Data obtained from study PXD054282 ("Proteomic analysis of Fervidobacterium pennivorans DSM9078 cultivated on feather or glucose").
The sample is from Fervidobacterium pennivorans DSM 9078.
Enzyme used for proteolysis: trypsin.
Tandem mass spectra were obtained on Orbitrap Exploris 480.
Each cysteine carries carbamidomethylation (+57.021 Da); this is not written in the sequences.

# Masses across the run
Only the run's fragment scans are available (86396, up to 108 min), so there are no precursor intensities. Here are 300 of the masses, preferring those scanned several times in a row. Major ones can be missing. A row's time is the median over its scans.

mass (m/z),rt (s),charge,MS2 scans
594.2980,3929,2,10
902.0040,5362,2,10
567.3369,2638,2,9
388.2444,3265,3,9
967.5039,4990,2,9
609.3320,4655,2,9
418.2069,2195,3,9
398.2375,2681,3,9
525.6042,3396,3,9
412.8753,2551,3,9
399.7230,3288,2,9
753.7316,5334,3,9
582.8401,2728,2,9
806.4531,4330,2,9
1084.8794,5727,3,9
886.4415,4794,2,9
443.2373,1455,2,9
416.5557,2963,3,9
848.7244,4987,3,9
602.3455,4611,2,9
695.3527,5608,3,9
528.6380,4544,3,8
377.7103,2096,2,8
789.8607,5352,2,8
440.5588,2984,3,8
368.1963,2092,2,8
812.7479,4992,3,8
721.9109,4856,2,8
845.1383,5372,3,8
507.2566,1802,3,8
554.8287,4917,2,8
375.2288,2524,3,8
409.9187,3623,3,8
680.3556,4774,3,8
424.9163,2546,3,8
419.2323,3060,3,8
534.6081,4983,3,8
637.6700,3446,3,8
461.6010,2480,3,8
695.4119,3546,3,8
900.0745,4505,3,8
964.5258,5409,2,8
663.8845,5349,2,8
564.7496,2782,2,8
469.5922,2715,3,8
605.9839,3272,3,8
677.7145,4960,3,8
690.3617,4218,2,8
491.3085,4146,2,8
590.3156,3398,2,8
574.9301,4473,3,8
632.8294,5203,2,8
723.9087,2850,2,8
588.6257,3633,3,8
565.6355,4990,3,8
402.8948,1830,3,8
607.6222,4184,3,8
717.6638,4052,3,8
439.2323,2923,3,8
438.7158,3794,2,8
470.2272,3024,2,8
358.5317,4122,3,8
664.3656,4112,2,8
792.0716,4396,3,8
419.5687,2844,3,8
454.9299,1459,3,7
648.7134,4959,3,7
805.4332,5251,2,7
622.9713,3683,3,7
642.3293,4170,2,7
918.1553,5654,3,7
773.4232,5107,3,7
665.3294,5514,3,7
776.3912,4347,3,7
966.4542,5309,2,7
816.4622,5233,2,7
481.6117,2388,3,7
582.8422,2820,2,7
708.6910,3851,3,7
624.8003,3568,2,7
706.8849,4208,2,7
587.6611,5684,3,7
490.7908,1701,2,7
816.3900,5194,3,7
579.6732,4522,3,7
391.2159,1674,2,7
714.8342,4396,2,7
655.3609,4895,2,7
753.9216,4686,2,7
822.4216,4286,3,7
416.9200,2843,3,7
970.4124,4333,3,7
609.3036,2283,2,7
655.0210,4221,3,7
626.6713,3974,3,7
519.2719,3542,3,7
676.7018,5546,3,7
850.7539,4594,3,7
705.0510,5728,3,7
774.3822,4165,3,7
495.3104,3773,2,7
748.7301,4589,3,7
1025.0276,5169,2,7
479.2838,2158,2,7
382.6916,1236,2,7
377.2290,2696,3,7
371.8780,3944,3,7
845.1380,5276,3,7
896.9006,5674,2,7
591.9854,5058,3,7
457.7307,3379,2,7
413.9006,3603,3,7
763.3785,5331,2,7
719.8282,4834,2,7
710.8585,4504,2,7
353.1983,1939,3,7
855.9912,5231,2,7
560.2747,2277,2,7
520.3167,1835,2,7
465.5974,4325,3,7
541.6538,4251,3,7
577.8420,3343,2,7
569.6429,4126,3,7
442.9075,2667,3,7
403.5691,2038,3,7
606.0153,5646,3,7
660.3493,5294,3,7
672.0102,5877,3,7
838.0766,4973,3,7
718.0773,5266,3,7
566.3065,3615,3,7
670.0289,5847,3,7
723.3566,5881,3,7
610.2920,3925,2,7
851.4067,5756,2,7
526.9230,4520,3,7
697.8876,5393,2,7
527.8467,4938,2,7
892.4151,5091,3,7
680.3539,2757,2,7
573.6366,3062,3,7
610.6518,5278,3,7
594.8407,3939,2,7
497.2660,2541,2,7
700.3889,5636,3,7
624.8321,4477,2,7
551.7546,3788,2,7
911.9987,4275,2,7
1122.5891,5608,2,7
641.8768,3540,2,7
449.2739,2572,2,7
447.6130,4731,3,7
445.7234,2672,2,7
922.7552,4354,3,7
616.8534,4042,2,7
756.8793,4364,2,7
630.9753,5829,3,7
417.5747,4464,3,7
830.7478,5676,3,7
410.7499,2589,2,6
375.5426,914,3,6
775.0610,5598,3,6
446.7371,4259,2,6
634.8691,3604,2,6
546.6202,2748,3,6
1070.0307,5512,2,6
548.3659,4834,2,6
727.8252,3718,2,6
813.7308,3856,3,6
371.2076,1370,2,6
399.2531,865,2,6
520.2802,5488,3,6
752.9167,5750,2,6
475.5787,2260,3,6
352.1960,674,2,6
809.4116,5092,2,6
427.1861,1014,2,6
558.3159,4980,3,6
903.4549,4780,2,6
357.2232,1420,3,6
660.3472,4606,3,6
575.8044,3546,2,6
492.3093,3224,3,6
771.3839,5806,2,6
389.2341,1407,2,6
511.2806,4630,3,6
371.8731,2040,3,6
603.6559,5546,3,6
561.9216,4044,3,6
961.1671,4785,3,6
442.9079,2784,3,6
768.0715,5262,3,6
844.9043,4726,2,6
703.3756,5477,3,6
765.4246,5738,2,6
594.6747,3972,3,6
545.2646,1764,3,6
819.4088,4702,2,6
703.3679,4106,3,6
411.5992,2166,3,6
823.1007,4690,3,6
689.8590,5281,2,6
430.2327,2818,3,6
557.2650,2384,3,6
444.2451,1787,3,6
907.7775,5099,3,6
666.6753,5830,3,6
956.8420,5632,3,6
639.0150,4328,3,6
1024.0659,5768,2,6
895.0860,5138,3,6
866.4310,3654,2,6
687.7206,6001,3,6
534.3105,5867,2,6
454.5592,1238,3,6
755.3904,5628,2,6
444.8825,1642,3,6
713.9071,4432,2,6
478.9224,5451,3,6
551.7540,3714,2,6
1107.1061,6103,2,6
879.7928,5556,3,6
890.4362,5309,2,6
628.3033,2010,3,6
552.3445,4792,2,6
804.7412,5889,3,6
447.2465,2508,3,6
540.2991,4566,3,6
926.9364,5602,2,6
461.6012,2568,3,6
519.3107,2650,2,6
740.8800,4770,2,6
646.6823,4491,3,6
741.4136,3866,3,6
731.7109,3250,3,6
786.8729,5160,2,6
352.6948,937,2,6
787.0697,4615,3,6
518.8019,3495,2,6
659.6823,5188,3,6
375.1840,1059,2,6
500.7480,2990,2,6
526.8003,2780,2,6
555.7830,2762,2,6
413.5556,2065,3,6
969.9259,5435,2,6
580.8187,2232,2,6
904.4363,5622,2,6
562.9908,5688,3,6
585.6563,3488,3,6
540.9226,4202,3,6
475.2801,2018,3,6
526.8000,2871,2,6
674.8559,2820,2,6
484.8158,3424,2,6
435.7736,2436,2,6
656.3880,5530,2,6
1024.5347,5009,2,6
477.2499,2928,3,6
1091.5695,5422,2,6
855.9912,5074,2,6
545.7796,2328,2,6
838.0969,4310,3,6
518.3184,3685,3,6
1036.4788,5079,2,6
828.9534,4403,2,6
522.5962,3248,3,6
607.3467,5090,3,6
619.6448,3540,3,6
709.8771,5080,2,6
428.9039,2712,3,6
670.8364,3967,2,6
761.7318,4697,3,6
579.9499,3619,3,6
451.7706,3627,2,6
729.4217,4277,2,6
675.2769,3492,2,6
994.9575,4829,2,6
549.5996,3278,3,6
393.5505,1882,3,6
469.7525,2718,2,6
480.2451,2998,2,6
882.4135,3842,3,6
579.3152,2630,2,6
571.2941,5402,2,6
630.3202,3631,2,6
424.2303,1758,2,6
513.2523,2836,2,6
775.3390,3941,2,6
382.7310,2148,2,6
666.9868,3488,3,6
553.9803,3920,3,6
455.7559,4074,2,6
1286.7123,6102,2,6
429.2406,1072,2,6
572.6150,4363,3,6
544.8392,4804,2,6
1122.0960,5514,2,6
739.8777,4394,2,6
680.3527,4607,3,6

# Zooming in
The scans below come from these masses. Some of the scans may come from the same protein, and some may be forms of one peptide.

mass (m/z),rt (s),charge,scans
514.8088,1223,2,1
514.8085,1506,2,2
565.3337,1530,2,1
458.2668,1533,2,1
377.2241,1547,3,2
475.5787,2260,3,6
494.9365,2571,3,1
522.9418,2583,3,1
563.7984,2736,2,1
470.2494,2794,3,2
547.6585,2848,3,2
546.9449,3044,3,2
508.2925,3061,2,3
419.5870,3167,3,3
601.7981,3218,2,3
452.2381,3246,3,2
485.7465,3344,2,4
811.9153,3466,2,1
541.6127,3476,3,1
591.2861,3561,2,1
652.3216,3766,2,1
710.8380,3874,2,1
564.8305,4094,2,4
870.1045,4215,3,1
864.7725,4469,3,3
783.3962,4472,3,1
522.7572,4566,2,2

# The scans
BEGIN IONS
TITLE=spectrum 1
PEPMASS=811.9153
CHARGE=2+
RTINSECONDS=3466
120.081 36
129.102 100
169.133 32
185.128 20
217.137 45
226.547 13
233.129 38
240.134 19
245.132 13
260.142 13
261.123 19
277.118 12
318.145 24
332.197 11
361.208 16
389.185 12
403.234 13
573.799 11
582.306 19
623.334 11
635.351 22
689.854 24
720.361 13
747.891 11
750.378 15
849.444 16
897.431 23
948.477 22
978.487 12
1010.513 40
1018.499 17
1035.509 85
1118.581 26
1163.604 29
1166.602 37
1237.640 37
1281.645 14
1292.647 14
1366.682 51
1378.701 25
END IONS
Ranked matches:
1. IMPYGITYSHVKVD (prob. 85%)
Protein: NADH:ubiquinone oxidoreductase, NADH-binding (51 kD) subunit (Ferpe_0861, H9UBT2)
Peaks accounted for:
mz,ion
217.137,a2
1118.581,y10
1378.701,y12
689.854,y12++
948.477,y8
361.208,y3
1281.645,y11
245.132,b2

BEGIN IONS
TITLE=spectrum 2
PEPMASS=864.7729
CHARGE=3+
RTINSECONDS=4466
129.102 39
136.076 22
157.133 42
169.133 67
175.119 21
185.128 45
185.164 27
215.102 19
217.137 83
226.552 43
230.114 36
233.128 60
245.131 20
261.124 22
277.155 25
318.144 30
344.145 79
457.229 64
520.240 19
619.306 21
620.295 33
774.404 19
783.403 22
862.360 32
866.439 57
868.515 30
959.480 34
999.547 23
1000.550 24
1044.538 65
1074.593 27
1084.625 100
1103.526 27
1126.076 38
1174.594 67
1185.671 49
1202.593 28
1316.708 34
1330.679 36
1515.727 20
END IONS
Relative to scan 1, the neutral mass is about 969.48 Da heavier. Recurring here: that scan's b2. Moved by the same mass, divided by the ion's charge: scan 1's y3 to 1330.679 (y11 here), y12++ to 1174.594 (y20++ here).
Ranked matches:
1. IMPYGITYSHVKVDDVEEIVER (prob. 90%)
Protein: NADH:ubiquinone oxidoreductase, NADH-binding (51 kD) subunit (Ferpe_0861, H9UBT2)
Peaks accounted for:
mz,ion
217.137,a2
344.145,int(DVE)
1174.594,y20++
1044.538,y18++
1126.076,y19++
1330.679,y11
959.480,y16++
318.144,int(PYG)
1202.593,y10
1103.526,y9
136.076,imm. Y
783.403,y20+++
175.119,y1
245.131,b2
774.404,y6

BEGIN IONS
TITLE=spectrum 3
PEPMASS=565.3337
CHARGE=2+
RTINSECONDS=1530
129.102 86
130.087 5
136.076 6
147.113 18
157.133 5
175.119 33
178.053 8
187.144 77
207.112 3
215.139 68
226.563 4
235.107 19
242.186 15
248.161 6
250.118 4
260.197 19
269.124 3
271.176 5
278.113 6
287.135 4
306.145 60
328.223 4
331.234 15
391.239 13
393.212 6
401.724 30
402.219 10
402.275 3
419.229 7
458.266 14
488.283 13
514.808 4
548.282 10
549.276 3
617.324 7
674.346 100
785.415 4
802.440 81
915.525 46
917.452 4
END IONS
Ranked matches:
1. TLIKGEAIER (prob. 50%)
2. TLLKGEAIER (prob. 50%)
Protein: NADH:ubiquinone oxidoreductase, NADH-binding (51 kD) subunit (Ferpe_0861, H9UBT2)
Peaks accounted for (top candidate):
mz,ion
674.346,y6
802.440,y7
187.144,a2
215.139,b2
915.525,y8
175.119,y1
401.724,y7++
242.186,int(IK)
458.266,y8++
488.283,y4
617.324,y5
393.212,y7-NH3++
514.808,y9++
785.415,y7-NH3
328.223,b3
287.135,y2-NH3

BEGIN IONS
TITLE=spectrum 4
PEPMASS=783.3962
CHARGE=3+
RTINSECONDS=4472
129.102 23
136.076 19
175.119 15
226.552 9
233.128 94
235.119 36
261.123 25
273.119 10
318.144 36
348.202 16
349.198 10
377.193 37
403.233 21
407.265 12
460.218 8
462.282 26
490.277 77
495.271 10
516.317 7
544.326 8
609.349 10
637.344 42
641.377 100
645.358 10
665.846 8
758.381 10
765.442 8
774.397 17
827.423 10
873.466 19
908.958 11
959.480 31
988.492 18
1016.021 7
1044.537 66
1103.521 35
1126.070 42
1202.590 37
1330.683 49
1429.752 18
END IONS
Against scan 2, this peptide measures about 244.13 Da lighter. Recurring here: that scan's y1, y6, y9, y10, y11, y16++, y18++ and y19++.
Ranked matches:
1. PYGITYSHVKVDDVEEIVER (prob. 99%)
Protein: NADH:ubiquinone oxidoreductase, NADH-binding (51 kD) subunit (Ferpe_0861, H9UBT2)
Peaks accounted for:
mz,ion
233.128,a2
1044.537,y18++
1330.683,y11
1126.070,y19++
1202.590,y10
318.144,b3
1103.521,y9
959.480,y16++
261.123,b2
403.233,y3
136.076,imm. Y
873.466,y7
1429.752,y12
988.492,y8
774.397,y6
175.119,y1
908.958,y15++
645.358,y5
827.423,y14++
665.846,y11++
460.218,b8++
1016.021,y17++
516.317,y4

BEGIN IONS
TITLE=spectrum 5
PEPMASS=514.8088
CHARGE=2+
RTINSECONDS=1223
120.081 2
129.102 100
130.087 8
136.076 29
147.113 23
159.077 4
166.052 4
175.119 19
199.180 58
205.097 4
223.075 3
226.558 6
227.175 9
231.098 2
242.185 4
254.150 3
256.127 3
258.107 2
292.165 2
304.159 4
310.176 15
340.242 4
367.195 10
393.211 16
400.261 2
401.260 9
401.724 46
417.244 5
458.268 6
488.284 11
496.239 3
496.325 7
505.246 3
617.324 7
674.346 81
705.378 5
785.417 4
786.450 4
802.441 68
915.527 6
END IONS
Ranked matches:
1. LIKGEAIER (prob. 50%)
2. LLKGEAIER (prob. 50%)
Protein: NADH:ubiquinone oxidoreductase, NADH-binding (51 kD) subunit (Ferpe_0861, H9UBT2)
Peaks accounted for (top candidate):
mz,ion
674.346,y6
802.441,y7
199.180,a2
401.724,y7++
175.119,y1
393.211,y7-NH3++
488.284,y4
227.175,b2
617.324,y5
458.268,y8++
915.527,y8
417.244,y3
242.185,int(IK)
304.159,y2
785.417,y7-NH3
258.107,int(GEA)

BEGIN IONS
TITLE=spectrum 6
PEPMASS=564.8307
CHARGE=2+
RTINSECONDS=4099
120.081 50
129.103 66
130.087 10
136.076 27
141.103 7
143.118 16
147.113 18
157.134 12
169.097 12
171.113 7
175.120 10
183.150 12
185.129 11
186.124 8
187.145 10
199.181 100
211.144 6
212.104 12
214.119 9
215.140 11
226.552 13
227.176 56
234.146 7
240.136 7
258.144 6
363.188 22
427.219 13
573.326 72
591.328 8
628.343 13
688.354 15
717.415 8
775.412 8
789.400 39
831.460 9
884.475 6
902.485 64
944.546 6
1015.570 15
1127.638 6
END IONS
Ranked matches:
1. LLLTDPITDK (prob. 99%)
Protein: NADH:ubiquinone oxidoreductase, NADH-binding (51 kD) subunit (Ferpe_0861, H9UBT2)
Peaks accounted for:
mz,ion
199.181,a2
573.326,y5
129.103,y1-H2O
902.485,y8
227.176,b2
789.400,y7
363.188,y3
147.113,y1
688.354,y6
1015.570,y9
427.219,int(LTDP)
183.150,int(PI-CO)
215.140,int(LT)
187.145,int(LT-CO)
130.087,y1-NH3
884.475,y8-H2O
211.144,int(PI)

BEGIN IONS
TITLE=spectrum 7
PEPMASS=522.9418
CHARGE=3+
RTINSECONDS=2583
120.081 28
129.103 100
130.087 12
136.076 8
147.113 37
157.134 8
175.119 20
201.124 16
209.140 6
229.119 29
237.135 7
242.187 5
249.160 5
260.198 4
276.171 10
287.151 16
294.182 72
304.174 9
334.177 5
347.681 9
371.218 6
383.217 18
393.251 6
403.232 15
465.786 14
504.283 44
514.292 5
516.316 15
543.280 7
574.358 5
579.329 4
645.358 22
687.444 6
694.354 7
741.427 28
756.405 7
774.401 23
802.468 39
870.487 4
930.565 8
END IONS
Compared with scan 4, the neutral mass is about 781.36 Da lighter. Shared peaks include that scan's y1, y3, y4, y5 and y6.
Ranked matches:
1. HVKVDDVEEIVER (prob. 99%)
Protein: NADH:ubiquinone oxidoreductase, NADH-binding (51 kD) subunit (Ferpe_0861, H9UBT2)
Peaks accounted for:
mz,ion
774.401,y6
645.358,y5
175.119,y1
516.316,y4
403.232,y3
347.681,b6++
237.135,b2
694.354,b6
209.140,a2
579.329,b5

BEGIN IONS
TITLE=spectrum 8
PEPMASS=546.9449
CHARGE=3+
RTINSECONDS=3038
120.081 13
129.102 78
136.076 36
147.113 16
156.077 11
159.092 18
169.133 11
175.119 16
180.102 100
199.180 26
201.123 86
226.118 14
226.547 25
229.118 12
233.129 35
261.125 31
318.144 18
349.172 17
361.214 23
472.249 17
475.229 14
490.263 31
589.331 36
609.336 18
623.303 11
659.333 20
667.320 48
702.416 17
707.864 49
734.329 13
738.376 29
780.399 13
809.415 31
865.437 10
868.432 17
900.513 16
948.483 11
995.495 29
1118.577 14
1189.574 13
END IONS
Ranked matches:
1. IM(ox)PYGITYSHVKVD (prob. 40%)
Protein: NADH:ubiquinone oxidoreductase, NADH-binding (51 kD) subunit (Ferpe_0861, H9UBT2), if the peptide is right
Peaks accounted for:
mz,ion
136.076,imm. Y
233.129,a2
261.125,b2
361.214,y3
1118.577,y10
948.483,y8

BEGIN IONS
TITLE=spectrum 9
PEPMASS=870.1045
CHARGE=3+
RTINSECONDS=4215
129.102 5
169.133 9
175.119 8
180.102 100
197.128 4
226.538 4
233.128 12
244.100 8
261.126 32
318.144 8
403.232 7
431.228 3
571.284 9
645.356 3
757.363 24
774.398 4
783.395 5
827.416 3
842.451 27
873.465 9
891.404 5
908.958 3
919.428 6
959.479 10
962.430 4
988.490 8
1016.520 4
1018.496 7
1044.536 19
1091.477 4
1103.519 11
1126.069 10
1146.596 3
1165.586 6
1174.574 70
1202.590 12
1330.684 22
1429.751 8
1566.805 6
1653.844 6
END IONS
Compared with scan 2, the neutral mass is about 15.99 Da heavier. Shared peaks include scan 2's y6, y9, y10, y11, y16++, y18++, y19++ and y20+++. Moved by the same mass: scan 2's b2 to 261.126.
Ranked matches:
1. IM(ox)PYGITYSHVKVDDVEEIVER (prob. 99%)
Protein: NADH:ubiquinone oxidoreductase, NADH-binding (51 kD) subunit (Ferpe_0861, H9UBT2)
Peaks accounted for:
mz,ion
261.126,b2
757.363,y6-NH3
1330.684,y11
1044.536,y18++
1202.590,y10
233.128,a2
1103.519,y9
1126.069,y19++
959.479,y16++
873.465,y7
175.119,y1
1429.751,y12
318.144,int(PYG)
988.490,y8
403.232,y3
1566.805,y13
1165.586,y20-H2O++
1653.844,y14
783.395,y20+++
197.128,b2-CH4SO
774.398,y6
908.958,y15++
431.228,int(PYGI)
827.416,y14++
645.356,y5

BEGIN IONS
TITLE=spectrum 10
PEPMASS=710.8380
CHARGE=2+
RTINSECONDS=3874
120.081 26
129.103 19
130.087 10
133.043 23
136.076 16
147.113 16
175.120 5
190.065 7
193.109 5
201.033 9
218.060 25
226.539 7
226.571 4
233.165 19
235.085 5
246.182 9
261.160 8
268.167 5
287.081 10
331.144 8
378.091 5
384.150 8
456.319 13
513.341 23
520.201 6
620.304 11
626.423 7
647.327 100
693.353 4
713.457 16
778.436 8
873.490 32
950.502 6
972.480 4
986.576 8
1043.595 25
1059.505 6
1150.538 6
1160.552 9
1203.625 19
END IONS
Ranked matches:
1. GCCGLCSLGPLVK (prob. 99%)
Protein: NADH:ubiquinone oxidoreductase, NADH-binding (51 kD) subunit (Ferpe_0861, H9UBT2)
Peaks accounted for:
mz,ion
873.490,y8
218.060,b2
1043.595,y10
513.341,y5
133.043,imm. C(cam)
129.103,y1-H2O
1203.625,y11
147.113,y1
713.457,y7
456.319,y4
130.087,y1-NH3
246.182,y2
986.576,y9
331.144,int(CGL)
190.065,a2
626.423,y6
378.091,b3
268.167,int(LGP)

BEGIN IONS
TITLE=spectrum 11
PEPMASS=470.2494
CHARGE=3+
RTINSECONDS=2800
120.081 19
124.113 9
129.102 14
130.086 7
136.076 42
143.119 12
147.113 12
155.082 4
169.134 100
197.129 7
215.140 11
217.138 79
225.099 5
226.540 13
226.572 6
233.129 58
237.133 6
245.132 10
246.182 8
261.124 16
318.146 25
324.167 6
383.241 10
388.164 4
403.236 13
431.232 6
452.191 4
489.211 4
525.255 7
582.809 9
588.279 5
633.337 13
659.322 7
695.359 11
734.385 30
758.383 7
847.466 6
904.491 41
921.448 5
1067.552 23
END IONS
Relative to scan 1, the neutral mass is about 214.09 Da lighter. Shared peaks include scan 1's b2. Shifted by that mass, divided by the ion's charge: scan 1's y3 to 147.113 (y1 here), y8 to 734.385 (y6 here), y10 to 904.491 (y8 here), y11 to 1067.552 (y9 here), y12++ to 582.809 (y10++ here).
Ranked matches:
1. IMPYGITYSHVK (prob. 99%)
Protein: NADH:ubiquinone oxidoreductase, NADH-binding (51 kD) subunit (Ferpe_0861, H9UBT2)
Peaks accounted for:
mz,ion
217.138,a2
233.129,int(PY-CO)
136.076,imm. Y
904.491,y8
734.385,y6
318.146,int(PYG)
1067.552,y9
261.124,int(PY)
129.102,y1-H2O
633.337,y5
147.113,y1
215.140,int(IT)
245.132,b2
383.241,y3
582.809,y10++
246.182,y2
197.129,int(IT-H2O)
130.086,y1-NH3
431.232,int(PYGI)
324.167,int(SHV)
847.466,y7
225.099,int(SH)
921.448,b8-H2O
489.211,int(TYSH)
388.164,int(YSH)

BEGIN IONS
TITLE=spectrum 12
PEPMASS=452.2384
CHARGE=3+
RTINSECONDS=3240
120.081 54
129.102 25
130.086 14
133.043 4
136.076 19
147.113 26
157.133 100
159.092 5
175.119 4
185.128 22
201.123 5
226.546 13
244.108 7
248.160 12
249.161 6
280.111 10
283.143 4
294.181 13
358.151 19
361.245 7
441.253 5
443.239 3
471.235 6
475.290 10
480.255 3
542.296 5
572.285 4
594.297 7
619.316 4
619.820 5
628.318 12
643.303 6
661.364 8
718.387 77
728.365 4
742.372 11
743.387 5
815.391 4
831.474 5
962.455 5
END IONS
Ranked matches:
1. VERLEDATFFK (prob. 99%)
Protein: NADH:ubiquinone oxidoreductase, NADH-binding (51 kD) subunit (Ferpe_0861, H9UBT2)
Peaks accounted for:
mz,ion
120.081,imm. F
147.113,y1
129.102,y1-H2O
130.086,y1-NH3
294.181,y2
628.318,y10++
742.372,b6
542.296,y4
201.123,a2
441.253,y3
619.820,y10-H2O++ 13C
619.316,y10-H2O++
728.365,y6
Probable second peptide in the scan: ALGWNITK (2+), giving b2 185.128, y2 248.160, y3 361.245, y4 475.290, y5 661.364, y6 718.387, y7 831.474

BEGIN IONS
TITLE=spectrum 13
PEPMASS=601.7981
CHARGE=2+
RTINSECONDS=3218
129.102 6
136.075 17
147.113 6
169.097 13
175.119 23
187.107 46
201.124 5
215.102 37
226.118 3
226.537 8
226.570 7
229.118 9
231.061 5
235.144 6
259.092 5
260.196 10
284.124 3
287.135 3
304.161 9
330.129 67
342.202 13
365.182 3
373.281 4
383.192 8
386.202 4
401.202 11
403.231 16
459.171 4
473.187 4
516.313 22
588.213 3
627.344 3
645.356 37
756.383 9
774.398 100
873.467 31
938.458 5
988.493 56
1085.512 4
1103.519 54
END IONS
Compared with scan 7, this peptide measures about 364.22 Da lighter. Shared peaks include that scan's y1, y3, y4, y5 and y6. Shifted by that mass: that scan's b5 to 215.102 (b2 here), b6 to 330.129 (b3 here).
Ranked matches:
1. VDDVEEIVER (prob. 99%)
Protein: NADH:ubiquinone oxidoreductase, NADH-binding (51 kD) subunit (Ferpe_0861, H9UBT2)
Peaks accounted for:
mz,ion
774.398,y6
330.129,b3
988.493,y8
1103.519,y9
187.107,a2
215.102,b2
645.356,y5
873.467,y7
175.119,y1
516.313,y4
403.231,y3
342.202,int(EIV)
229.118,int(VE)
304.161,y2
756.383,y6-H2O
231.061,int(DD)
201.124,int(VE-CO)
259.092,int(EE)
386.202,y3-NH3
1085.512,y9-H2O
459.171,int(DDVE)
473.187,int(DVEE)
287.135,y2-NH3
627.344,y5-H2O

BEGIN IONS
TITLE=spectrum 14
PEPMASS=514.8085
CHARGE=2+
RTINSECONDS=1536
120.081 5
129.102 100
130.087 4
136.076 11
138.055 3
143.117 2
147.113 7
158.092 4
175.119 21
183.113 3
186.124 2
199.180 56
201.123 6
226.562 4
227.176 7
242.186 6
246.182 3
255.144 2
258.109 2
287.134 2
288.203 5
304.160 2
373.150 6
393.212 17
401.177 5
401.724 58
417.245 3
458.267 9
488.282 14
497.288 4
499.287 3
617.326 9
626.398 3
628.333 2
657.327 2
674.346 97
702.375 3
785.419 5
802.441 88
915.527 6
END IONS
Ranked matches:
1. LIKGEAIER (prob. 50%)
2. LLKGEAIER (prob. 50%)
Protein: NADH:ubiquinone oxidoreductase, NADH-binding (51 kD) subunit (Ferpe_0861, H9UBT2)
Peaks accounted for (top candidate):
mz,ion
674.346,y6
802.441,y7
401.724,y7++
199.180,a2
175.119,y1
393.212,y7-NH3++
488.282,y4
617.326,y5
458.267,y8++
227.176,b2
915.527,y8
242.186,int(IK)
785.419,y7-NH3
158.092,y1-NH3
417.245,y3
186.124,int(KG)
258.109,int(GEA)
304.160,y2
657.327,y6-NH3
287.134,y2-NH3

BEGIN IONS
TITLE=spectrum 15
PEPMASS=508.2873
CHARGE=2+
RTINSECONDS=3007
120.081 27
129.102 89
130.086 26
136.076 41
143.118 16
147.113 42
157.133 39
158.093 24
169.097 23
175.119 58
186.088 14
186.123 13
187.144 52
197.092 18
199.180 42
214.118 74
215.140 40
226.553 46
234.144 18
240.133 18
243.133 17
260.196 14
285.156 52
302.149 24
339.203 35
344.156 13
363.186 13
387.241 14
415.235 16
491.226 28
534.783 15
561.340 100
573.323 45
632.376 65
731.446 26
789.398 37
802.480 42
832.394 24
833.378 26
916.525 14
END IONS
Against scan 6, the neutral mass is about 113.09 Da lighter. Shared peaks include that scan's y1, y3, y5 and y7.
Ranked matches:
1. LLTDPITDK (prob. 99%)
Protein: NADH:ubiquinone oxidoreductase, NADH-binding (51 kD) subunit (Ferpe_0861, H9UBT2)
Peaks accounted for:
mz,ion
129.102,y1-H2O
573.323,y5
147.113,y1
199.180,a2
789.398,y7
130.086,y1-NH3
363.186,y3

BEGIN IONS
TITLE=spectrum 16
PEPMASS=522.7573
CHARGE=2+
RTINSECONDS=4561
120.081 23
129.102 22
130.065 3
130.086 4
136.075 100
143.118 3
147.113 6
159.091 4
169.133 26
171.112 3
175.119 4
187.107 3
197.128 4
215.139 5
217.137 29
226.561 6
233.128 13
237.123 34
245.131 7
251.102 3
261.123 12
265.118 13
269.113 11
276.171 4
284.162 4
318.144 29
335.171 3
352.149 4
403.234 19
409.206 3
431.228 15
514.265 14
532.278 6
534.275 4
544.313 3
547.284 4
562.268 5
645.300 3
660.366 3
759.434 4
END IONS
Ranked matches:
1. IMPYGITYS (prob. 60%)
Protein: NADH:ubiquinone oxidoreductase, NADH-binding (51 kD) subunit (Ferpe_0861, H9UBT2), if the peptide is right
Peaks accounted for:
mz,ion
136.075,imm. Y
217.137,a2
318.144,int(PYG)
431.228,int(PYGI)
269.113,y2
245.131,b2
532.278,int(PYGIT)
562.268,b5
352.149,y3-H2O
534.275,a5
251.102,y2-H2O

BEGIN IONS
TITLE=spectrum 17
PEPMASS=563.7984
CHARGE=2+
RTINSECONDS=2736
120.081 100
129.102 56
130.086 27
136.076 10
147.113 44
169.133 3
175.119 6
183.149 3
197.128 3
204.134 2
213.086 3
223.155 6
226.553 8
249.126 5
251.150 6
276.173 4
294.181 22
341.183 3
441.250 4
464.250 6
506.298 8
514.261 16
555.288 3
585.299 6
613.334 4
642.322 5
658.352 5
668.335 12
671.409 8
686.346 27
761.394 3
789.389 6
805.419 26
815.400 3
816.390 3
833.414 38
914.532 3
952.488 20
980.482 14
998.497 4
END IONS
Compared with scan 12, the neutral mass is about 228.11 Da lighter. Shared peaks include scan 12's y1, y2 and y3. Moved by the same mass: that scan's b6 to 514.261 (b4 here).
Ranked matches:
1. RLEDATFFK (prob. 99%)
Protein: NADH:ubiquinone oxidoreductase, NADH-binding (51 kD) subunit (Ferpe_0861, H9UBT2)
Peaks accounted for:
mz,ion
120.081,imm. F
129.102,y1-H2O
147.113,y1
833.414,b7
130.086,y1-NH3
686.346,b6
805.419,a7
294.181,y2
952.488,a8
514.261,b4
980.482,b8
668.335,b6-H2O
585.299,b5
658.352,a6
276.173,y2-H2O
613.334,y5
441.250,y3
815.400,b7-H2O
816.390,b7-NH3
555.288,precursor-NH3++

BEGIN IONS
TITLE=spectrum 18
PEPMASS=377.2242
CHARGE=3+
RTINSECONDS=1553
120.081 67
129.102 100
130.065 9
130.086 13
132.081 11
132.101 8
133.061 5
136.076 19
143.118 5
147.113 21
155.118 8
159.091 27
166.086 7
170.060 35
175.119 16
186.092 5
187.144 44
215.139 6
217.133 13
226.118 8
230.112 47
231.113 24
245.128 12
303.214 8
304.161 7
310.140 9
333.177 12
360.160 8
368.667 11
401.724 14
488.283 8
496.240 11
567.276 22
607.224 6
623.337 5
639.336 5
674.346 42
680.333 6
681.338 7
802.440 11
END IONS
Ranked matches:
1. TLIKGEAIER (prob. 50%)
2. TLLKGEAIER (prob. 50%)
Protein: NADH:ubiquinone oxidoreductase, NADH-binding (51 kD) subunit (Ferpe_0861, H9UBT2)
Peaks accounted for (top candidate):
mz,ion
187.144,a2
674.346,y6
175.119,y1
401.724,y7++
802.440,y7
488.283,y4
304.161,y2
215.139,b2

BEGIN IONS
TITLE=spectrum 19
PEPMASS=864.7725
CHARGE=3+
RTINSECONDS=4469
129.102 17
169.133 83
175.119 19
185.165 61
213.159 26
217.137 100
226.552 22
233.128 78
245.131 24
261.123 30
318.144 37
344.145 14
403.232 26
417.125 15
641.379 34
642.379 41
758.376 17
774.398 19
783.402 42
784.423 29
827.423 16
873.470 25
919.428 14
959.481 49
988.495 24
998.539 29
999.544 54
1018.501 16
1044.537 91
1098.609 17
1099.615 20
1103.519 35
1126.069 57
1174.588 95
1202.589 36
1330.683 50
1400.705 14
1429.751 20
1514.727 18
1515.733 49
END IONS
Same precursor as scan 2 and at about the same time. Shared peaks include that scan's y9, y10, y11, y16++, y18++, y19++, y20++ and y20+++.
Ranked matches:
1. IMPYGITYSHVKVDDVEEIVER (prob. 99%)
Protein: NADH:ubiquinone oxidoreductase, NADH-binding (51 kD) subunit (Ferpe_0861, H9UBT2)
Peaks accounted for:
mz,ion
217.137,a2
1174.588,y20++
1044.537,y18++
233.128,int(PY-CO)
185.165,int(IV-CO)
1126.069,y19++
1330.683,y11
959.481,y16++
783.402,y20+++
318.144,int(PYG)
1202.589,y10
1103.519,y9
261.123,int(PY)
213.159,int(IV)
403.232,y3
873.470,y7
988.495,y8
245.131,b2
1429.751,y12
774.398,y6
175.119,y1
827.423,y14++
344.145,int(DVE)

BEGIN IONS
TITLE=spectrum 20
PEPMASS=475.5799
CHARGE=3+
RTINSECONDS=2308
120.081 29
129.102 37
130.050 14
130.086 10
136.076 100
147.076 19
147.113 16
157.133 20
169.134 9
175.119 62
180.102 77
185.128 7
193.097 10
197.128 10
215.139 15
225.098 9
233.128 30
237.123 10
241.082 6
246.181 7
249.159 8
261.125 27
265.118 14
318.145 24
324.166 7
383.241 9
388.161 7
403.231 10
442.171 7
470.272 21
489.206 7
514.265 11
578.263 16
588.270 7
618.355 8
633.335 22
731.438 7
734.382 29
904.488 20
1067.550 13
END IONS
Against scan 11, the neutral mass is about 15.99 Da heavier. Shared peaks include scan 11's y1, y2, y3, y5, y6, y8 and y9. Moved by the same mass: scan 11's b2 to 261.125.
Ranked matches:
1. IM(ox)PYGITYSHVK (prob. 99%)
Protein: NADH:ubiquinone oxidoreductase, NADH-binding (51 kD) subunit (Ferpe_0861, H9UBT2)
Peaks accounted for:
mz,ion
136.076,imm. Y
129.102,y1-H2O
734.382,y6
261.125,b2
318.145,int(PYG)
633.335,y5
470.272,y4
904.488,y8
578.263,b5
147.113,y1
215.139,int(IT)
265.118,int(TY)
1067.550,y9
514.265,b5-CH4SO
237.123,int(TY-CO)
130.086,y1-NH3
197.128,b2-CH4SO
383.241,y3
225.098,int(SH)
246.181,y2
388.161,int(YSH)
324.166,int(SHV)
489.206,int(TYSH)

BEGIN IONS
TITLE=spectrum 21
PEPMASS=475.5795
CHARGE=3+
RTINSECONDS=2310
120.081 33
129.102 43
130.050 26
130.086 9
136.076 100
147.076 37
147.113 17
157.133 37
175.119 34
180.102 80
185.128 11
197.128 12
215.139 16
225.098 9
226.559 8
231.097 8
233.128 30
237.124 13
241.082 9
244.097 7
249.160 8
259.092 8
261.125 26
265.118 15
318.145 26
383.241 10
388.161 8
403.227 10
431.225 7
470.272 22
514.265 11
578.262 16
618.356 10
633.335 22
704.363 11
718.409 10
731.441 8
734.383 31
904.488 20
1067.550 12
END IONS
Same precursor as scan 20 and at about the same time. The peaks in common include that scan's b5, y1, y3, y4, y5, y6, y8 and y9.
Ranked matches:
1. IM(ox)PYGITYSHVK (prob. 99%)
Protein: NADH:ubiquinone oxidoreductase, NADH-binding (51 kD) subunit (Ferpe_0861, H9UBT2)
Peaks accounted for:
mz,ion
136.076,imm. Y
129.102,y1-H2O
734.383,y6
233.128,a2
261.125,b2
318.145,int(PYG)
633.335,y5
470.272,y4
904.488,y8
147.113,y1
578.262,b5
1067.550,y9
197.128,b2-CH4SO
514.265,b5-CH4SO
383.241,y3
130.086,y1-NH3
388.161,int(YSH)
431.225,int(PYGI)

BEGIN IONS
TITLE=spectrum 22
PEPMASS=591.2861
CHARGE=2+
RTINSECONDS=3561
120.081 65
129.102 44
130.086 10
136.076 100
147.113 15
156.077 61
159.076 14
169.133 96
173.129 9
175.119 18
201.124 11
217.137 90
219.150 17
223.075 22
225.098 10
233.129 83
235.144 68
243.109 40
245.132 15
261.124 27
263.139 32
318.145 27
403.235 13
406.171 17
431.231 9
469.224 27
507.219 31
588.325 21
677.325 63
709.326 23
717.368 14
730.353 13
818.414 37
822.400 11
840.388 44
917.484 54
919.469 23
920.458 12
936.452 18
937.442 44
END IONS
Relative to scan 11, this peptide measures about 227.17 Da lighter. Shared peaks include that scan's b2. Shifted by that mass: that scan's y3 to 156.077 (y1 here), y5 to 406.171 (y3 here), y6 to 507.219 (y4 here), y8 to 677.325 (y6 here), y9 to 840.388 (y7 here).
Ranked matches:
1. IMPYGITYSH (prob. 99%)
Protein: NADH:ubiquinone oxidoreductase, NADH-binding (51 kD) subunit (Ferpe_0861, H9UBT2)
Peaks accounted for:
mz,ion
136.076,imm. Y
217.137,a2
233.129,int(PY-CO)
677.325,y6
156.077,y1
937.442,y8
840.388,y7
243.109,y2
507.219,y4
261.124,int(PY)
318.145,int(PYG)
469.224,y8++
406.171,y3
245.132,b2
225.098,y2-H2O
431.231,int(PYGI)

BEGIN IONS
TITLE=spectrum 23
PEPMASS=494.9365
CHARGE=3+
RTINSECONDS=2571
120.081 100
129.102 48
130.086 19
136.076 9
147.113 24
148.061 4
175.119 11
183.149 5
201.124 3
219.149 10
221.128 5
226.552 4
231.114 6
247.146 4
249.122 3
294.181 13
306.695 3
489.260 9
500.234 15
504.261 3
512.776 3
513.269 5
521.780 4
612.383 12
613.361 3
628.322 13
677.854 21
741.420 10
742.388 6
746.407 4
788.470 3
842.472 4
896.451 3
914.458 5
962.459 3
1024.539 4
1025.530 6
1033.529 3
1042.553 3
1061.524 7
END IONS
Against scan 12, the neutral mass is about 128.09 Da heavier. Recurring here: scan 12's y1, y2 and y10++.
Ranked matches:
1. KVERLEDATFFK (prob. 90%)
Protein: NADH:ubiquinone oxidoreductase, NADH-binding (51 kD) subunit (Ferpe_0861, H9UBT2)
Peaks accounted for:
mz,ion
120.081,imm. F
129.102,y1-H2O
147.113,y1
677.854,y11++
130.086,y1-NH3
294.181,y2
628.322,y10++
489.260,precursor-NH3+++
231.114,int(TF-H2O)
1025.530,b9-NH3
221.128,y3++
513.269,b9-NH3++
521.780,b9++
1024.539,b9-H2O
1042.553,b9
512.776,b9-H2O++
249.122,int(TF)

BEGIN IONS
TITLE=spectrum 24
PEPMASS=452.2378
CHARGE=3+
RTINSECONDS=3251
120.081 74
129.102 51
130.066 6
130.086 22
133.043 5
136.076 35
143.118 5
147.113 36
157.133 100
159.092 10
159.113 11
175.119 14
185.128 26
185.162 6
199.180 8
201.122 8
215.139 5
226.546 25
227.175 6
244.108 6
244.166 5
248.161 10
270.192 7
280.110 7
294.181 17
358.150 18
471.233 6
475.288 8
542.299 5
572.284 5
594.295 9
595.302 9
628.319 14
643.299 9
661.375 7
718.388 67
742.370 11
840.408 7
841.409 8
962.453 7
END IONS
The same precursor as scan 12 and at about the same time. Shared peaks include that scan's b6, y1, y2, y4 and y10++.
Ranked matches:
1. VERLEDATFFK (prob. 99%)
Protein: NADH:ubiquinone oxidoreductase, NADH-binding (51 kD) subunit (Ferpe_0861, H9UBT2)
Peaks accounted for:
mz,ion
120.081,imm. F
129.102,y1-H2O
147.113,y1
130.086,y1-NH3
294.181,y2
628.319,y10++
742.370,b6
201.122,a2
542.299,y4

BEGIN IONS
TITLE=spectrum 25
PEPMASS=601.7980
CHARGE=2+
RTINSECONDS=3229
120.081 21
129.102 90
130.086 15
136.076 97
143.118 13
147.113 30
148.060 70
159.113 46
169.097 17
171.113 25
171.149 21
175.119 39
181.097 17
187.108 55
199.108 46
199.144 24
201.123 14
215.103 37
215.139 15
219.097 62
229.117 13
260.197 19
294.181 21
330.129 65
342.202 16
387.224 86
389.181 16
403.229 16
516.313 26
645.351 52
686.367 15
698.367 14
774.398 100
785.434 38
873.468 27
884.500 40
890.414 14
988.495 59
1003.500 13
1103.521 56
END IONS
Same precursor as scan 13 and at about the same time. The peaks in common include that scan's y1, y3, y4, y5, y6, y7, y8 and y9.
Ranked matches:
1. VDDVEEIVER (prob. 99%)
Protein: NADH:ubiquinone oxidoreductase, NADH-binding (51 kD) subunit (Ferpe_0861, H9UBT2)
Peaks accounted for:
mz,ion
774.398,y6
330.129,b3
988.495,y8
1103.521,y9
187.108,a2
645.351,y5
175.119,y1
215.103,b2
873.468,y7
516.313,y4
342.202,int(EIV)
403.229,y3

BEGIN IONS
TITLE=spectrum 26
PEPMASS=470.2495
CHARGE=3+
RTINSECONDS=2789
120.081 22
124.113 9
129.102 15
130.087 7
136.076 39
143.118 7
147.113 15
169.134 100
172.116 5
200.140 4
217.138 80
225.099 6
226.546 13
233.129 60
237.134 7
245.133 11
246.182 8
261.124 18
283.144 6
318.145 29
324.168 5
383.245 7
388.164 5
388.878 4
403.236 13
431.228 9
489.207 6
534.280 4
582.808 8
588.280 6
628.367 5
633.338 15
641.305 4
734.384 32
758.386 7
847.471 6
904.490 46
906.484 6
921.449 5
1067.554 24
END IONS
The same precursor as scan 11 and at about the same time. The peaks in common include scan 11's y2, y3, y5, y6, y7, y8, y9 and y10++.
Ranked matches:
1. IMPYGITYSHVK (prob. 99%)
Protein: NADH:ubiquinone oxidoreductase, NADH-binding (51 kD) subunit (Ferpe_0861, H9UBT2)
Peaks accounted for:
mz,ion
217.138,a2
233.129,int(PY-CO)
904.490,y8
136.076,imm. Y
734.384,y6
318.145,int(PYG)
1067.554,y9
261.124,int(PY)
633.338,y5
129.102,y1-H2O
147.113,y1
245.133,b2
431.228,int(PYGI)
582.808,y10++
246.182,y2
383.245,y3
237.134,int(HV)
130.087,y1-NH3
225.099,int(SH)
847.471,y7
921.449,b8-H2O
388.164,int(YSH)
324.168,int(SHV)
534.280,y9++

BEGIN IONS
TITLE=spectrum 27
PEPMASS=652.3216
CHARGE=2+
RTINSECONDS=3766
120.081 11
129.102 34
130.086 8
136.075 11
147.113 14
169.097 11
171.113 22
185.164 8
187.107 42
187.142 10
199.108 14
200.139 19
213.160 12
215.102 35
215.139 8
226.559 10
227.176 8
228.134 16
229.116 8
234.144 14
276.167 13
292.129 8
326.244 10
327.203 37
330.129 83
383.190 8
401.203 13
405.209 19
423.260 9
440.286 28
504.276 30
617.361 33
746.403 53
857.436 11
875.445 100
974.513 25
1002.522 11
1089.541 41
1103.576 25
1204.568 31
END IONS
Against scan 13, the neutral mass is about 101.05 Da heavier. Shared peaks include that scan's b2 and b3. Shifted by that mass: scan 13's y1 to 276.167 (y2 here), y2 to 405.209 (y3 here), y3 to 504.276 (y4 here), y4 to 617.361 (y5 here), y5 to 746.403 (y6 here).
Ranked matches:
1. VDDVEEIVERT (prob. 99%)
Protein: NADH:ubiquinone oxidoreductase, NADH-binding (51 kD) subunit (Ferpe_0861, H9UBT2)
Peaks accounted for:
mz,ion
875.445,y7
330.129,b3
746.403,y6
187.107,a2
1089.541,y9
215.102,b2
617.361,y5
1204.568,y10
504.276,y4
974.513,y8
405.209,y3
276.167,y2
213.160,int(IV)
857.436,y7-H2O
229.116,int(VE)
185.164,int(IV-CO)

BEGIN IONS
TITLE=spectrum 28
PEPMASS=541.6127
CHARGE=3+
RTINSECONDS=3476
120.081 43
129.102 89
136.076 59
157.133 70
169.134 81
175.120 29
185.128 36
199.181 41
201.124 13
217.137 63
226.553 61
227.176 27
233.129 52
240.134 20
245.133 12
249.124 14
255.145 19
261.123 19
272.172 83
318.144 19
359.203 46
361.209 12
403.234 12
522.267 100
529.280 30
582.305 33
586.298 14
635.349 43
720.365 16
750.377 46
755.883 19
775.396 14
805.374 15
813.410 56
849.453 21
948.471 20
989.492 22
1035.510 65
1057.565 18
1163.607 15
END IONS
The same neutral mass as scan 1, in a different charge state and at about the same time. The peaks in common include that scan's b2, y3 and y8.
Ranked matches:
1. IMPYGITYSHVKVD (prob. 50%)
Protein: NADH:ubiquinone oxidoreductase, NADH-binding (51 kD) subunit (Ferpe_0861, H9UBT2), if the peptide is right
Peaks accounted for:
mz,ion
217.137,a2
136.076,imm. Y
948.471,y8
245.133,b2
361.209,y3

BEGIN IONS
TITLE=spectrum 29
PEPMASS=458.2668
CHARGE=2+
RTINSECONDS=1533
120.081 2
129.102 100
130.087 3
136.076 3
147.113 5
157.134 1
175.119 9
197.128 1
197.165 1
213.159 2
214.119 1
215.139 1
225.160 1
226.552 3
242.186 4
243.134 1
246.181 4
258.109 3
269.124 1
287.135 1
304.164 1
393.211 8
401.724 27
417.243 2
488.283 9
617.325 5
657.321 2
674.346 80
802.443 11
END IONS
Ranked matches:
1. IKGEAIER (prob. 50%)
2. LKGEAIER (prob. 50%)
Protein: NADH:ubiquinone oxidoreductase, NADH-binding (51 kD) subunit (Ferpe_0861, H9UBT2)
Peaks accounted for (top candidate):
mz,ion
674.346,y6
401.724,y7++
802.443,y7
175.119,y1
488.283,y4
393.211,y7-NH3++
617.325,y5
242.186,b2
258.109,int(GEA)
417.243,y3
657.321,y6-NH3
304.164,y2
225.160,b2-NH3
287.135,y2-NH3
243.134,int(IE)
215.139,int(IE-CO)

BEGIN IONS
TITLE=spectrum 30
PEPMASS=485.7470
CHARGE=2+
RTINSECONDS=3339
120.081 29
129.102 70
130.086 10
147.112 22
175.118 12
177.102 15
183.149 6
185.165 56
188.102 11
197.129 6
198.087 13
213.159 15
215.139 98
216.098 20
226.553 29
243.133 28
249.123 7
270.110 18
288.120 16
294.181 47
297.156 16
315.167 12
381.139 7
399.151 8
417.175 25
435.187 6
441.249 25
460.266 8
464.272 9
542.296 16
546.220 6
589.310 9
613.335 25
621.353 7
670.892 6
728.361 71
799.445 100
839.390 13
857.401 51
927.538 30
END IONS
Against scan 17, this peptide measures about 156.10 Da lighter. The peaks in common include scan 17's y1, y2, y3 and y5.
Ranked matches:
1. LEDATFFK (prob. 99%)
Protein: NADH:ubiquinone oxidoreductase, NADH-binding (51 kD) subunit (Ferpe_0861, H9UBT2)
Peaks accounted for:
mz,ion
215.139,a2
728.361,y6
129.102,y1-H2O
857.401,y7
294.181,y2
120.081,imm. F
243.133,b2
441.249,y3
613.335,y5
147.112,y1
270.110,int(DAT-H2O)
542.296,y4
288.120,int(DAT)
839.390,y7-H2O
130.086,y1-NH3
249.123,int(TF)
435.187,int(DATF)

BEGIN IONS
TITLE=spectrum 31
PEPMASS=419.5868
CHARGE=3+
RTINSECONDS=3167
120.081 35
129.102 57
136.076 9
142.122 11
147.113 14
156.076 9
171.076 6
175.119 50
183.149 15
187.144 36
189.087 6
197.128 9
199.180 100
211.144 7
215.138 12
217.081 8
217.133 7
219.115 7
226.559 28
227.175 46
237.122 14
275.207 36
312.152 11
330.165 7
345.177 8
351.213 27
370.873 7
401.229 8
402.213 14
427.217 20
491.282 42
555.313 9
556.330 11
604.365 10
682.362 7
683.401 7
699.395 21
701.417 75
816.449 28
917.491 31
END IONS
Compared with scan 6, this peptide measures about 128.09 Da heavier. The peaks in common include scan 6's b2 and y1. Shifted by that mass: that scan's y3 to 491.282 (y4 here), y5 to 701.417 (y6 here), y6 to 816.449 (y7 here), y7 to 917.491 (y8 here).
Ranked matches:
1. LLLTDPITDKK (prob. 99%)
Protein: NADH:ubiquinone oxidoreductase, NADH-binding (51 kD) subunit (Ferpe_0861, H9UBT2)
Peaks accounted for:
mz,ion
199.180,a2
701.417,y6
129.102,y1-H2O
227.175,b2
491.282,y4
275.207,y2
187.144,int(LT-CO)
917.491,y8
816.449,y7
351.213,y6++
427.217,int(LTDP)
183.149,int(PI-CO)
147.113,y1
215.138,int(LT)
312.152,int(LTD-H2O)
556.330,b5
604.365,y5
197.128,int(LT-H2O)
555.313,int(PITDK)
217.081,int(TD)
345.177,int(TDK)
330.165,int(LTD)
683.401,y6-H2O
211.144,int(PI)
189.087,int(TD-CO)

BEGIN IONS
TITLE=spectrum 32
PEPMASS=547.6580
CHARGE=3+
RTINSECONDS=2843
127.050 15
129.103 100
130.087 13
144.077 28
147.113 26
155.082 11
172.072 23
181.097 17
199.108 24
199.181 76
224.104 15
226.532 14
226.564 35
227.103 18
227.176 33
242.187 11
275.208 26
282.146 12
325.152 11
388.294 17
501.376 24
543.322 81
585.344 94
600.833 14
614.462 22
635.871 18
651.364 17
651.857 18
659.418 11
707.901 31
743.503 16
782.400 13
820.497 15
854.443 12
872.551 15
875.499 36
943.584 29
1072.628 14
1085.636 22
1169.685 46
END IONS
Against scan 31, this peptide measures about 384.21 Da heavier. Recurring here: scan 31's b2. Shifted by that mass, divided by the ion's charge: scan 31's y2 to 659.418 (y5 here), y4 to 875.499 (y7 here), y6 to 1085.636 (y9 here), y6++ to 543.322 (y9++ here).
Ranked matches:
1. LLLTDPITDKKVER (prob. 90%)
Protein: NADH:ubiquinone oxidoreductase, NADH-binding (51 kD) subunit (Ferpe_0861, H9UBT2)
Peaks accounted for:
mz,ion
543.322,y9++
199.181,a2
875.499,y7
227.176,b2
707.901,y12++
1085.636,y9
651.364,y11++
600.833,y10++
659.418,y5

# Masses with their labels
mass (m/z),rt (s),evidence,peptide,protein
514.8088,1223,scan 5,LIKGEAIER (I or L uncertain),"NADH:ubiquinone oxidoreductase, NADH-binding (51 kD) subunit (H9UBT2)"
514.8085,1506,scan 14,LIKGEAIER (I or L uncertain),"NADH:ubiquinone oxidoreductase, NADH-binding (51 kD) subunit (H9UBT2)"
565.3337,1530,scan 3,TLIKGEAIER (I or L uncertain),"NADH:ubiquinone oxidoreductase, NADH-binding (51 kD) subunit (H9UBT2)"
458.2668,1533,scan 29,IKGEAIER (I or L uncertain),"NADH:ubiquinone oxidoreductase, NADH-binding (51 kD) subunit (H9UBT2)"
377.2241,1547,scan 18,TLIKGEAIER (I or L uncertain),"NADH:ubiquinone oxidoreductase, NADH-binding (51 kD) subunit (H9UBT2)"
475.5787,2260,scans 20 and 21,IM(ox)PYGITYSHVK,"NADH:ubiquinone oxidoreductase, NADH-binding (51 kD) subunit (H9UBT2)"
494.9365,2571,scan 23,KVERLEDATFFK,"NADH:ubiquinone oxidoreductase, NADH-binding (51 kD) subunit (H9UBT2)"
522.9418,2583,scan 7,HVKVDDVEEIVER,"NADH:ubiquinone oxidoreductase, NADH-binding (51 kD) subunit (H9UBT2)"
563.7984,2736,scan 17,RLEDATFFK,"NADH:ubiquinone oxidoreductase, NADH-binding (51 kD) subunit (H9UBT2)"
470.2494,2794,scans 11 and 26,IMPYGITYSHVK,"NADH:ubiquinone oxidoreductase, NADH-binding (51 kD) subunit (H9UBT2)"
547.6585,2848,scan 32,LLLTDPITDKKVER,"NADH:ubiquinone oxidoreductase, NADH-binding (51 kD) subunit (H9UBT2)"
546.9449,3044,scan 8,IM(ox)PYGITYSHVKVD (only a guess),"NADH:ubiquinone oxidoreductase, NADH-binding (51 kD) subunit (H9UBT2), if the peptide is right"
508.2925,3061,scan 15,LLTDPITDK,"NADH:ubiquinone oxidoreductase, NADH-binding (51 kD) subunit (H9UBT2)"
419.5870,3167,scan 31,LLLTDPITDKK,"NADH:ubiquinone oxidoreductase, NADH-binding (51 kD) subunit (H9UBT2)"
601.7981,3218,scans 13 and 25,VDDVEEIVER,"NADH:ubiquinone oxidoreductase, NADH-binding (51 kD) subunit (H9UBT2)"
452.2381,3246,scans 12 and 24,VERLEDATFFK,"NADH:ubiquinone oxidoreductase, NADH-binding (51 kD) subunit (H9UBT2)"
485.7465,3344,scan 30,LEDATFFK,"NADH:ubiquinone oxidoreductase, NADH-binding (51 kD) subunit (H9UBT2)"
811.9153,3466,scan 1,IMPYGITYSHVKVD,"NADH:ubiquinone oxidoreductase, NADH-binding (51 kD) subunit (H9UBT2)"
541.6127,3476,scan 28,IMPYGITYSHVKVD (uncertain),"NADH:ubiquinone oxidoreductase, NADH-binding (51 kD) subunit (H9UBT2), if the peptide is right"
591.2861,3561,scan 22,IMPYGITYSH,"NADH:ubiquinone oxidoreductase, NADH-binding (51 kD) subunit (H9UBT2)"
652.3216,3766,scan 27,VDDVEEIVERT,"NADH:ubiquinone oxidoreductase, NADH-binding (51 kD) subunit (H9UBT2)"
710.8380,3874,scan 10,GCCGLCSLGPLVK,"NADH:ubiquinone oxidoreductase, NADH-binding (51 kD) subunit (H9UBT2)"
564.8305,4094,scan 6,LLLTDPITDK,"NADH:ubiquinone oxidoreductase, NADH-binding (51 kD) subunit (H9UBT2)"
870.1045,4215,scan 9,IM(ox)PYGITYSHVKVDDVEEIVER,"NADH:ubiquinone oxidoreductase, NADH-binding (51 kD) subunit (H9UBT2)"
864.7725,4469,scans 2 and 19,IMPYGITYSHVKVDDVEEIVER,"NADH:ubiquinone oxidoreductase, NADH-binding (51 kD) subunit (H9UBT2)"
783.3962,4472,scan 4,PYGITYSHVKVDDVEEIVER,"NADH:ubiquinone oxidoreductase, NADH-binding (51 kD) subunit (H9UBT2)"
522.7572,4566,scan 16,IMPYGITYS (uncertain),"NADH:ubiquinone oxidoreductase, NADH-binding (51 kD) subunit (H9UBT2), if the peptide is right"

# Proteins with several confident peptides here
- Scans 1, 2, 3, 4, 5, 6, 7, 9, 10, 11, 12, 13, 14, 15, 17, 18, 19, 20, 21, 22, 23, 24, 25, 26, 27, 29, 30, 31 and 32: 20 peptides of NADH:ubiquinone oxidoreductase, NADH-binding (51 kD) subunit (Ferpe_0861, H9UBT2). These scans cover residues 84-150 of its 634 residues. Scans 8, 16 and 28 may belong here too.